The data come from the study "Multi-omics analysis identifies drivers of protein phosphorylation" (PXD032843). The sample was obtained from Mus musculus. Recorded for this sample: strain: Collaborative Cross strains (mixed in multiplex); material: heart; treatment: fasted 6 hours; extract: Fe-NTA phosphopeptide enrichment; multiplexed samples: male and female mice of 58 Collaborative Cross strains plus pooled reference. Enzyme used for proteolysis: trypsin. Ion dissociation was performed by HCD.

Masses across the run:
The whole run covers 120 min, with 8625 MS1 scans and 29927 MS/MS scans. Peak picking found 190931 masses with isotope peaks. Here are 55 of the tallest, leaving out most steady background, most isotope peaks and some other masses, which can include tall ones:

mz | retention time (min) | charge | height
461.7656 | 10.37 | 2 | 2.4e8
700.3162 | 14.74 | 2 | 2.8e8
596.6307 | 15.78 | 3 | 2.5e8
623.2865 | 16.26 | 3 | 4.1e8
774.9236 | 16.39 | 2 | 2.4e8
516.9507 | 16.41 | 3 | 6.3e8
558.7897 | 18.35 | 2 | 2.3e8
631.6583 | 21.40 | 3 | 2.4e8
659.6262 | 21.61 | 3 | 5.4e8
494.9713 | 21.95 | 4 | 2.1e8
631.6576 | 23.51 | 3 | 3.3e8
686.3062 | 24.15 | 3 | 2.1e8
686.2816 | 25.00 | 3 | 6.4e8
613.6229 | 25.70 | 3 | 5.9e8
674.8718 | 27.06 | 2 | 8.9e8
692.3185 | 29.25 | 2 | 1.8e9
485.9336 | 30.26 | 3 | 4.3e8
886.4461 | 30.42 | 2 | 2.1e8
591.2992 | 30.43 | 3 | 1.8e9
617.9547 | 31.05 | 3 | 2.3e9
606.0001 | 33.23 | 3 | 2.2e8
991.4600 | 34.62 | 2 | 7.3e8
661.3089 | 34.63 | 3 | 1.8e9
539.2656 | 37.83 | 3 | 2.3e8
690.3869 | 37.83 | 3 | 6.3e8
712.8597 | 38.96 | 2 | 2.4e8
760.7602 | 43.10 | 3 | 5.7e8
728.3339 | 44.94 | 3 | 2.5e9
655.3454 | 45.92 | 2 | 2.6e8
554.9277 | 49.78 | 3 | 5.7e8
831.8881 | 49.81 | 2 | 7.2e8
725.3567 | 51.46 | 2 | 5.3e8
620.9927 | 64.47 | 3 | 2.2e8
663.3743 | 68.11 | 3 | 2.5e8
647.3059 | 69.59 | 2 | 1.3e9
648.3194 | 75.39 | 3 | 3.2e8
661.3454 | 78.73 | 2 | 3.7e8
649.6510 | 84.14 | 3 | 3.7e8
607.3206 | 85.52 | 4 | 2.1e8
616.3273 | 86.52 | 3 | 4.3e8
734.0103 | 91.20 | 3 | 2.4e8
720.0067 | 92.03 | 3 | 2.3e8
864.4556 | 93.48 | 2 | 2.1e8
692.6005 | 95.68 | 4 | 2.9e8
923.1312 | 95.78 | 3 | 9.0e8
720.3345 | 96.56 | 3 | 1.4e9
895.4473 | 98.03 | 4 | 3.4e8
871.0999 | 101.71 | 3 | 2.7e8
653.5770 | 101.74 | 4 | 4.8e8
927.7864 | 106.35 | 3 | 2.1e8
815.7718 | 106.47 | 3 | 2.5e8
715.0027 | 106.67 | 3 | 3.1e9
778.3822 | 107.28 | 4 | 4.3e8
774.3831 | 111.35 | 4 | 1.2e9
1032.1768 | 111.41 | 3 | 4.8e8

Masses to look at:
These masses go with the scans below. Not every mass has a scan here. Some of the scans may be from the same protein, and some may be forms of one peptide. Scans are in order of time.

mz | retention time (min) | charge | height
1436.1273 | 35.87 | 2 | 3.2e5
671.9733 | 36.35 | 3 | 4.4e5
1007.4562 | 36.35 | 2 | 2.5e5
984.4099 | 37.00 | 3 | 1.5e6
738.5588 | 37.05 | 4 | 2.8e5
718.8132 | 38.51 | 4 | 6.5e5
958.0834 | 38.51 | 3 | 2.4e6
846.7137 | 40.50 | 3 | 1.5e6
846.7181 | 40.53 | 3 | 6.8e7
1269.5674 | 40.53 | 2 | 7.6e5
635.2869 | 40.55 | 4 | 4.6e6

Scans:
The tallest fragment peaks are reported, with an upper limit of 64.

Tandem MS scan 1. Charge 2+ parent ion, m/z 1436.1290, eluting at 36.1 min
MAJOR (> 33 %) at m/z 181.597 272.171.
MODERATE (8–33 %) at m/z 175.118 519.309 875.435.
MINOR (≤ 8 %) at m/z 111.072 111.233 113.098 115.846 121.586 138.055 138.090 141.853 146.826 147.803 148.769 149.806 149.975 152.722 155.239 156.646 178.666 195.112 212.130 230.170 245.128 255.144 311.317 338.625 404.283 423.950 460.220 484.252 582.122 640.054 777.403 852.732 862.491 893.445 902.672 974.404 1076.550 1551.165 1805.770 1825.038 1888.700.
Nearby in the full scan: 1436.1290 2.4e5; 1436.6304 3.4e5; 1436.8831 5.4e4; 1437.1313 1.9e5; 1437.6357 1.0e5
Interpreted peaks:
175.118  y1 +R
272.171  y2 +P
484.252  y4 +PD
893.445  y8
404.283  b1 +(tmtpro)-V
519.309  b2 +D
777.403  b5 +GSN
1076.550  b8 +LEG
255.144  y2-NH3
875.435  y8-H2O
195.112  PP internal
Shortlist:
1. (tmtpro)-VDGSNLEGGS(ph)QQGPST(ph)PPNTPDPR | 0.35
2. (tmtpro)-VDGSNLEGGSQQGPS(ph)T(ph)PPNTPDPR | 0.20
3. (tmtpro)-VDGSNLEGGSQQGPST(ph)PPNT(ph)PDPR | 0.15
4. (tmtpro)-VDGSNLEGGS(ph)QQGPSTPPNT(ph)PDPR | 0.10
Positional isomers that this scan does not fully resolve.

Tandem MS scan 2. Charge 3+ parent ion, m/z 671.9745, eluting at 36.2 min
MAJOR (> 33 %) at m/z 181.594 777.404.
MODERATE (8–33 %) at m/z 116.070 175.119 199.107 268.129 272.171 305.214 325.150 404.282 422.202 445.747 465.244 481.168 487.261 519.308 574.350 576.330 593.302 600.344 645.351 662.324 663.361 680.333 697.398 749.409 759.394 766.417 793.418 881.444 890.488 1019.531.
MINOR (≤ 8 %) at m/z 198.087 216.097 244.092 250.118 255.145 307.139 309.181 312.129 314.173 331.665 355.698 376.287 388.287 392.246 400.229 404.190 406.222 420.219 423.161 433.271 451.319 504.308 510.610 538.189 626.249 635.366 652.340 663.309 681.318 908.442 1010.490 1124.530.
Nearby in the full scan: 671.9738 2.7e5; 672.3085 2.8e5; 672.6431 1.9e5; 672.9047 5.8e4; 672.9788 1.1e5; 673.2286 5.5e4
Interpreted peaks:
116.070  y1 +P
481.168  y4 +PST(ph)
538.189  y5 +G
404.282  b1 +(tmtpro)-V
519.308  b2 +D
576.330  b3 +G
663.361  b4 +S
777.404  b5 +N
890.488  b6 +L
1019.531  b7 +E
199.107  y2-H3PO4
645.351  b4-H2O
759.394  b5-H2O
376.287  a1
635.366  a4
749.409  a5
198.087  SQ-H2O internal
216.097  SQ internal
244.092  EGG internal
305.214  tag ion
Shortlist:
1. (tmtpro)-VDGSNLEGGSQQGPST(ph)P | 0.85
2. (tmtpro)-VDGSNLEGGSQQGPS(ph)TP | 0.10
Positional isomers that this scan does not fully resolve.

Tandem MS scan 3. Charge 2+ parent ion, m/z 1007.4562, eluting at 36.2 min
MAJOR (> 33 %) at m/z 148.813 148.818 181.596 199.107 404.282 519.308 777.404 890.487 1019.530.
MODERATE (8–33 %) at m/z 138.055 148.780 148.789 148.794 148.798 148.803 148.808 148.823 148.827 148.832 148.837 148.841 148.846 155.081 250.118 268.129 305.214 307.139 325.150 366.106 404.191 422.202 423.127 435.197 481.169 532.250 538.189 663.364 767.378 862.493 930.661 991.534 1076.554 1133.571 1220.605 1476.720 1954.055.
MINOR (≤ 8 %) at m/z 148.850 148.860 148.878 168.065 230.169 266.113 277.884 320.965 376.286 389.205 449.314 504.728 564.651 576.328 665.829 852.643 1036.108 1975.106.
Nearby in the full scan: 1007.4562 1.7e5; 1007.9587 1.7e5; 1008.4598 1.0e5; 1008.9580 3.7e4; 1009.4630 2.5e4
Same neutral mass as scan 2, in a different charge state and at about the same time. The peaks in common include that scan's b2, b3, b4, b5, b6, b7, y4 and y5.
Interpreted peaks:
481.169  y4
538.189  y5 +G
404.282  b1 +(tmtpro)-V
519.308  b2 +D
576.328  b3 +G
663.364  b4 +S
777.404  b5 +N
890.487  b6 +L
1019.530  b7 +E
1076.554  b8 +G
1133.571  b9 +G
1220.605  b10 +S
1476.720  b12 +QQ
199.107  y2-H3PO4
366.106  y3-H2O
376.286  a1
862.493  a6
991.534  a7
423.127  GPST(ph) internal
305.214  tag ion
Shortlist:
1. (tmtpro)-VDGSNLEGGSQQGPST(ph)P | 0.90
2. (tmtpro)-VDGSNLEGGSQQGPS(ph)TP | 0.10
Positional isomers that this scan does not fully resolve.

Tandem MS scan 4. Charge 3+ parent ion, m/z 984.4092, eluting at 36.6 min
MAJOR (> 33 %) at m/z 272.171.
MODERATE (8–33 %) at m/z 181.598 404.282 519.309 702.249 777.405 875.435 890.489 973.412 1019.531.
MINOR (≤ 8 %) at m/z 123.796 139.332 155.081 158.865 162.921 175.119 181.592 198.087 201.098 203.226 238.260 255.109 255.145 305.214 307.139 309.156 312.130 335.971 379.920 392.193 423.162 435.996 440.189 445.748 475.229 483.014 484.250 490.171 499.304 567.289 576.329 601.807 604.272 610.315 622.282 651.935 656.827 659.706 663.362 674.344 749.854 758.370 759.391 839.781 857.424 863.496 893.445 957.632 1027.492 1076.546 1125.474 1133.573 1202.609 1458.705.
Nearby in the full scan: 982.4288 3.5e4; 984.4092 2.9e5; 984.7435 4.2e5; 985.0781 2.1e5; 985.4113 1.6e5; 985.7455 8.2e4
Relative to scan 2, the neutral mass is about 937.30 Da heavier. Recurring here: scan 2's b1, b2, b3, b4, b5, b6 and b7.
Interpreted peaks:
175.119  y1 +R
272.171  y2 +P
484.250  y4 +PD
973.412  y8
404.282  b1 +(tmtpro)-V
519.309  b2 +D
576.329  b3 +G
663.362  b4 +S
777.405  b5 +N
890.489  b6 +L
1019.531  b7 +E
1076.546  b8 +G
1133.573  b9 +G
255.145  y2-NH3
567.289  y5-H3PO4
875.435  y8-H3PO4
759.391  b5-H2O
1458.705  b12-H3PO4
155.081  GP internal
309.156  PPN internal
490.171  T(ph)PPN internal
702.249  PPNT(ph)PD internal
305.214  tag ion
Shortlist:
1. (tmtpro)-VDGSNLEGGS(ph)QQGPST(ph)PPNT(ph)PDPR | 0.80
2. (tmtpro)-VDGSNLEGGS(ph)QQGPS(ph)TPPNT(ph)PDPR | 0.15
Positional isomers that this scan does not fully resolve.

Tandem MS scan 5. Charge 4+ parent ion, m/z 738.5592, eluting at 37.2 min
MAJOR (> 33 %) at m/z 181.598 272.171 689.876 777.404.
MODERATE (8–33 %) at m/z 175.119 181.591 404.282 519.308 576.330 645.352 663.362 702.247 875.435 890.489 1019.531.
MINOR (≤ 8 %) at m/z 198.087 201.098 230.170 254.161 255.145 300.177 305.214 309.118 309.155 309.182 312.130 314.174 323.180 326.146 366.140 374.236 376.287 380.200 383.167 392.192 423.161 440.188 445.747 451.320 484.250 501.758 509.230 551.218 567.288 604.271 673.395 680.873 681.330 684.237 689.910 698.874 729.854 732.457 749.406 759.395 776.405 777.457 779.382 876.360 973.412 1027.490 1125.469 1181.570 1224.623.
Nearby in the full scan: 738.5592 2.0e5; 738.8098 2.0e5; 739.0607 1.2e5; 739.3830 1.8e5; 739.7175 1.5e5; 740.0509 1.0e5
Interpreted peaks:
175.119  y1 +R
272.171  y2 +P
484.250  y4 +PD
876.360  y7 +PNT(ph)
973.412  y8 +P
404.282  b1 +(tmtpro)-V
519.308  b2 +D
576.330  b3 +G
663.362  b4 +S
777.404  b5 +N
890.489  b6 +L
1019.531  b7 +E
254.161  y2-H2O
255.145  y2-NH3
567.288  y5-H3PO4
681.330  y6-H3PO4
875.435  y8-H3PO4
645.352  b4-H2O
759.395  b5-H2O
376.287  a1
749.406  a5
309.155  PPN internal
702.247  PPNT(ph)PD internal
305.214  tag ion
Shortlist:
1. (tmtpro)-VDGSNLEGGS(ph)QQGPST(ph)PPNT(ph)PDPR | 0.40
2. (tmtpro)-VDGSNLEGGSQQGPS(ph)T(ph)PPNT(ph)PDPR | 0.35
3. (tmtpro)-VDGSNLEGGS(ph)QQGPS(ph)TPPNT(ph)PDPR | 0.15
Positional isomers that this scan does not fully resolve.

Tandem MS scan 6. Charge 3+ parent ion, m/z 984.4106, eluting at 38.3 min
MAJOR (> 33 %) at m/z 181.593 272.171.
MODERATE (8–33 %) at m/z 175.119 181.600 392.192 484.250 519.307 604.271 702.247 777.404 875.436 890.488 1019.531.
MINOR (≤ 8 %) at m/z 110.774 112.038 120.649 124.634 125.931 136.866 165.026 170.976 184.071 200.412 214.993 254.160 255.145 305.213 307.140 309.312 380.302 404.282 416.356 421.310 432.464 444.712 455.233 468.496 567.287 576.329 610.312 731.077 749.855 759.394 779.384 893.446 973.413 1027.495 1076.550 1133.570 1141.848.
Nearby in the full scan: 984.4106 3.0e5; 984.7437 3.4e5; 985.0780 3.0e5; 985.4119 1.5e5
Interpreted peaks:
175.119  y1 +R
272.171  y2 +P
484.250  y4 +PD
973.413  y8
404.282  b1 +(tmtpro)-V
519.307  b2 +D
576.329  b3 +G
777.404  b5 +SN
890.488  b6 +L
1019.531  b7 +E
1076.550  b8 +G
1133.570  b9 +G
254.160  y2-H2O
255.145  y2-NH3
567.287  y5-H3PO4
875.436  y8-H3PO4
759.394  b5-H2O
702.247  PPNT(ph)PD internal
305.213  tag ion
Shortlist:
1. (tmtpro)-VDGSNLEGGS(ph)QQGPST(ph)PPNT(ph)PDPR | 0.40
2. (tmtpro)-VDGSNLEGGSQQGPS(ph)T(ph)PPNT(ph)PDPR | 0.40
3. (tmtpro)-VDGSNLEGGS(ph)QQGPS(ph)TPPNT(ph)PDPR | 0.10
Positional isomers that this scan does not fully resolve.

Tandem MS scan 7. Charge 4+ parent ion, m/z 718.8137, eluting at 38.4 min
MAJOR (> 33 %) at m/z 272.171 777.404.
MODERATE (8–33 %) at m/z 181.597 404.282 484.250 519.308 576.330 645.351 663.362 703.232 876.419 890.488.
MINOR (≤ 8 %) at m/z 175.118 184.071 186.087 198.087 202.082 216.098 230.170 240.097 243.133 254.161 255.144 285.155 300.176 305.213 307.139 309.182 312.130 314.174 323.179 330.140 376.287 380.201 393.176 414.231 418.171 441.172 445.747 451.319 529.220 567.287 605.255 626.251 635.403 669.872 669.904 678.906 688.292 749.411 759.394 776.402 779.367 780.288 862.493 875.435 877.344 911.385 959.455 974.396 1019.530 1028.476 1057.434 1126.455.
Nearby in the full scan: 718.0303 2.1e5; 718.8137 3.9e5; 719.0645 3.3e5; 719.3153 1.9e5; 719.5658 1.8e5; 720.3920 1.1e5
Relative to scan 2, this peptide measures about 858.32 Da heavier. Recurring here: scan 2's b1, b2, b3, b4, b5, b6 and b7. Moved by the same mass: scan 2's y1 to 974.396 (y8 here).
Interpreted peaks:
175.118  y1 +R
272.171  y2 +P
484.250  y4 +PD
780.288  y6 +N(deam)T(ph)
877.344  y7 +P
974.396  y8 +P
404.282  b1 +(tmtpro)-V
519.308  b2 +D
576.330  b3 +G
663.362  b4 +S
777.404  b5 +N
890.488  b6 +L
1019.530  b7 +E
254.161  y2-H2O
255.144  y2-NH3
567.287  y5-H3PO4
779.367  y7-H3PO4
876.419  y8-H3PO4
1057.434  y9-H2O
529.220  y9-H2O²⁺
645.351  b4-H2O
759.394  b5-H2O
376.287  a1
749.411  a5
862.493  a6
184.071  SN-H2O internal
186.087  QG internal
198.087  SQ-H2O internal
202.082  SN internal
216.098  SQ internal
243.133  LE internal
330.140  GGSQ internal
703.232  PPN(deam)T(ph)PD internal
305.213  tag ion
Shortlist:
1. (tmtpro)-VDGSNLEGGSQQGPS(ph)TPPN(deam)T(ph)PDPR | 0.90

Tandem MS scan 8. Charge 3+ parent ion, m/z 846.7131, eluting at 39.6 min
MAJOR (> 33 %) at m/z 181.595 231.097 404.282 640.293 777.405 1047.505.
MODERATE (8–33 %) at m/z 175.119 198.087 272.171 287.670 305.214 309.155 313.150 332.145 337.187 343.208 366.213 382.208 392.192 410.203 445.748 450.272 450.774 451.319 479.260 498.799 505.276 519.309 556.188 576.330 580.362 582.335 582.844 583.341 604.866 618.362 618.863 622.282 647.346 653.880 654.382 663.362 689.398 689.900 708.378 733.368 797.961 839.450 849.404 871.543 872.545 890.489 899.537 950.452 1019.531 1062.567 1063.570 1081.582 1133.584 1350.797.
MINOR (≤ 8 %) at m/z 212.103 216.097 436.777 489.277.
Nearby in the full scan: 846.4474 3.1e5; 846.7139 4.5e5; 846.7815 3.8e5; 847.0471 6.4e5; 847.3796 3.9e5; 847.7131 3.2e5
Interpreted peaks:
231.097  y2 +PD
332.145  y3 +T
640.293  y6 +PPN
404.282  b1 +(tmtpro)-V
519.309  b2 +D
576.330  b3 +G
663.362  b4 +S
777.405  b5 +N
890.489  b6 +L
1019.531  b7 +E
1133.584  b9 +GG
622.282  y6-H2O
309.155  PPN internal
313.150  PNT internal
410.203  PPNT internal
305.214  tag ion
Shortlist:
1. (tmtpro)-VDGSNLEGGSQQGPST(ph)PPNTPD | 0.40
2. (tmtpro)-VDGSNLEGGSQQGPS(ph)TPPNTPD | 0.40
3. (tmtpro)-VDGSNLEGGS(ph)QQGPSTPPNTPD | 0.20
Positional isomers that this scan does not fully resolve.

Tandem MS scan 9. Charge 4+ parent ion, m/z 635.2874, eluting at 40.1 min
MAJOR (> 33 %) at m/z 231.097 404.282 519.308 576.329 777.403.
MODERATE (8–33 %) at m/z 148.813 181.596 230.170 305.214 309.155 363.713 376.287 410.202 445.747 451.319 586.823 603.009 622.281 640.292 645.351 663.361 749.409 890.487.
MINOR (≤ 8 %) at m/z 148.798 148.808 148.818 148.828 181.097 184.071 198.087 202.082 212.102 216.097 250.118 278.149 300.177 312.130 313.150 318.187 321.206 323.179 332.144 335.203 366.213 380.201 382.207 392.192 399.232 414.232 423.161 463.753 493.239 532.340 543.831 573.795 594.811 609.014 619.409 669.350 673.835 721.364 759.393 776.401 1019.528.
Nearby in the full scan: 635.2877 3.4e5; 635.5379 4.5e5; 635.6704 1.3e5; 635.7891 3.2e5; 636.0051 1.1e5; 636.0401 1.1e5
Relative to scan 2, this peptide measures about 524.22 Da heavier. The peaks in common include scan 2's b1, b2, b3, b4, b5, b6 and b7. Moved by the same mass: that scan's y1 to 640.292 (y6 here).
Interpreted peaks:
231.097  y2 +PD
332.144  y3 +T
640.292  y6 +PPN
404.282  b1 +(tmtpro)-V
519.308  b2 +D
576.329  b3 +G
663.361  b4 +S
777.403  b5 +N
890.487  b6 +L
1019.528  b7 +E
622.281  y6-H2O
645.351  b4-H2O
759.393  b5-H2O
376.287  a1
749.409  a5
184.071  SN-H2O internal
198.087  SQ-H2O internal
202.082  SN internal
212.102  PN internal
216.097  SQ internal
309.155  PPN internal
313.150  PNT internal
410.202  PPNT internal
305.214  tag ion
Shortlist:
1. (tmtpro)-VDGSNLEGGSQQGPST(ph)PPNTPD | 0.60
2. (tmtpro)-VDGSNLEGGSQQGPS(ph)TPPNTPD | 0.20
3. (tmtpro)-VDGSNLEGGS(ph)QQGPSTPPNTPD | 0.10
Positional isomers that this scan does not fully resolve.

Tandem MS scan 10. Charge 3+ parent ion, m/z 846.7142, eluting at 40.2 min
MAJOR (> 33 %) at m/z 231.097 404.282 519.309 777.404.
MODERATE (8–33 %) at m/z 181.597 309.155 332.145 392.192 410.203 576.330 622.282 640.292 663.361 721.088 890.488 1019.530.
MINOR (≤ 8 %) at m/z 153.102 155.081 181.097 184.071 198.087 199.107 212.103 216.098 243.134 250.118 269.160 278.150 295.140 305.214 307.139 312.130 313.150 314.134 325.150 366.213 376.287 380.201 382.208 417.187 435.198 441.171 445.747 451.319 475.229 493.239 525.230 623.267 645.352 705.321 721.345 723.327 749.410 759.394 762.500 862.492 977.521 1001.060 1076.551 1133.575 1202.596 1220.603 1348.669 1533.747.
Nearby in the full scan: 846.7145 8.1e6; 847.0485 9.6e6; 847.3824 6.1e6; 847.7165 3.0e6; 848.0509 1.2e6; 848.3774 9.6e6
Relative to scan 2, the neutral mass is about 524.22 Da heavier. The peaks in common include that scan's b1, b2, b3, b4, b5, b6 and b7. Shifted by that mass: that scan's y1 to 640.292 (y6 here).
Interpreted peaks:
231.097  y2 +PD
332.145  y3 +T
640.292  y6 +PPN
404.282  b1 +(tmtpro)-V
519.309  b2 +D
576.330  b3 +G
663.361  b4 +S
777.404  b5 +N
890.488  b6 +L
1019.530  b7 +E
1076.551  b8 +G
1133.575  b9 +G
1220.603  b10 +S
1348.669  b11 +Q
1533.747  b13 +QG
314.134  y3-H2O
525.230  y5-H2O
622.282  y6-H2O
623.267  y6-NH3
723.327  y7-H3PO4
645.352  b4-H2O
759.394  b5-H2O
1202.596  b10-H2O
376.287  a1
749.410  a5
862.492  a6
155.081  GP internal
181.097  TP-H2O internal
198.087  SQ-H2O internal
199.107  TP internal
212.103  PN internal
216.098  SQ internal
243.134  LE internal
295.140  PNT-H2O internal
309.155  PPN internal
313.150  PNT internal
410.203  PPNT internal
305.214  tag ion
Shortlist:
1. (tmtpro)-VDGSNLEGGSQQGPST(ph)PPNTPD | 0.70
2. (tmtpro)-VDGSNLEGGSQQGPS(ph)TPPNTPD | 0.25
Positional isomers that this scan does not fully resolve.

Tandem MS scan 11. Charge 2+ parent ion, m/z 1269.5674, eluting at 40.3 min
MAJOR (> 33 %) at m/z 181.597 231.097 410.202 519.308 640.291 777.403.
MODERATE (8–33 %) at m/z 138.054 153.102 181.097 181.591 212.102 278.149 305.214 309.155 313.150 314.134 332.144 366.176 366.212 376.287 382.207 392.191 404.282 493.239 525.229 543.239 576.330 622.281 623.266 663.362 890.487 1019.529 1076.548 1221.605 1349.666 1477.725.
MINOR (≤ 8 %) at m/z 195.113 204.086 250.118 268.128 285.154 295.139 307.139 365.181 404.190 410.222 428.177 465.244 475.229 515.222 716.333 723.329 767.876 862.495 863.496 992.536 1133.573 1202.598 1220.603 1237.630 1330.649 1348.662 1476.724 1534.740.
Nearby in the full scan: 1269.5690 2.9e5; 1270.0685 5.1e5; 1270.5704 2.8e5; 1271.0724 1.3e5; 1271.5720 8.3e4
Compared with scan 2, this peptide measures about 524.22 Da heavier. Shared peaks include scan 2's b1, b2, b3, b4, b5, b6 and b7. Moved by the same mass: scan 2's y1 to 640.291 (y6 here).
Interpreted peaks:
231.097  y2 +PD
332.144  y3 +T
543.239  y5 +PN
640.291  y6 +P
404.282  b1 +(tmtpro)-V
519.308  b2 +D
576.330  b3 +G
663.362  b4 +S
777.403  b5 +N
890.487  b6 +L
1019.529  b7 +E
1076.548  b8 +G
1133.573  b9 +G
1220.603  b10 +S
1348.662  b11 +Q
1476.724  b12 +Q
314.134  y3-H2O
428.177  y4-H2O
525.229  y5-H2O
622.281  y6-H2O
623.266  y6-NH3
723.329  y7-H3PO4
1202.598  b10-H2O
1330.649  b11-H2O
376.287  a1
862.495  a6
195.113  PP internal
212.102  PN internal
295.139  PNT-H2O internal
309.155  PPN internal
313.150  PNT internal
410.202  PPNT internal
305.214  tag ion
863.496  a6 iso1
Shortlist:
1. (tmtpro)-VDGSNLEGGSQQGPST(ph)PPNTPD | 0.75
2. (tmtpro)-VDGSNLEGGSQQGPS(ph)TPPNTPD | 0.20
Positional isomers that this scan does not fully resolve.

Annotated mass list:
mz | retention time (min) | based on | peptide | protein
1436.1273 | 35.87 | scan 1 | (tmtpro)-VDGSNLEGGS(ph)QQGPST(ph)PPNTPDPR (only a guess) | Myoz2, if the peptide is right
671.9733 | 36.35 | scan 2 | (tmtpro)-VDGSNLEGGSQQGPST(ph)P (site uncertain) | Myoz2
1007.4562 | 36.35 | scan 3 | (tmtpro)-VDGSNLEGGSQQGPST(ph)P (site uncertain) | Myoz2
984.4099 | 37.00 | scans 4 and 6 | (tmtpro)-VDGSNLEGGS(ph)QQGPST(ph)PPNT(ph)PDPR (site uncertain) | Myoz2
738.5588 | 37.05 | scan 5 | (tmtpro)-VDGSNLEGGS(ph)QQGPST(ph)PPNT(ph)PDPR (site uncertain) | Myoz2
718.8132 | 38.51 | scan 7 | (tmtpro)-VDGSNLEGGSQQGPS(ph)TPPN(deam)T(ph)PDPR | Myoz2
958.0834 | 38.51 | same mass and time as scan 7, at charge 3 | (tmtpro)-VDGSNLEGGSQQGPS(ph)TPPN(deam)T(ph)PDPR | Myoz2
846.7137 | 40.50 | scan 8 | (tmtpro)-VDGSNLEGGSQQGPST(ph)PPNTPD (site uncertain) | Myoz2
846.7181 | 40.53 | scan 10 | (tmtpro)-VDGSNLEGGSQQGPST(ph)PPNTPD (site uncertain) | Myoz2
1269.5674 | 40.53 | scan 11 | (tmtpro)-VDGSNLEGGSQQGPST(ph)PPNTPD (site uncertain) | Myoz2
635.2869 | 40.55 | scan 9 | (tmtpro)-VDGSNLEGGSQQGPST(ph)PPNTPD (site uncertain) | Myoz2

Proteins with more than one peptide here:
- Scans 2, 3, 4, 5, 6, 7, 8, 9, 10 and 11: 3 peptides of Myozenin-2 (Myoz2, Q9JJW5). These scans cover residues 92-115 of its 264 residues. Scan 1 may belong here too.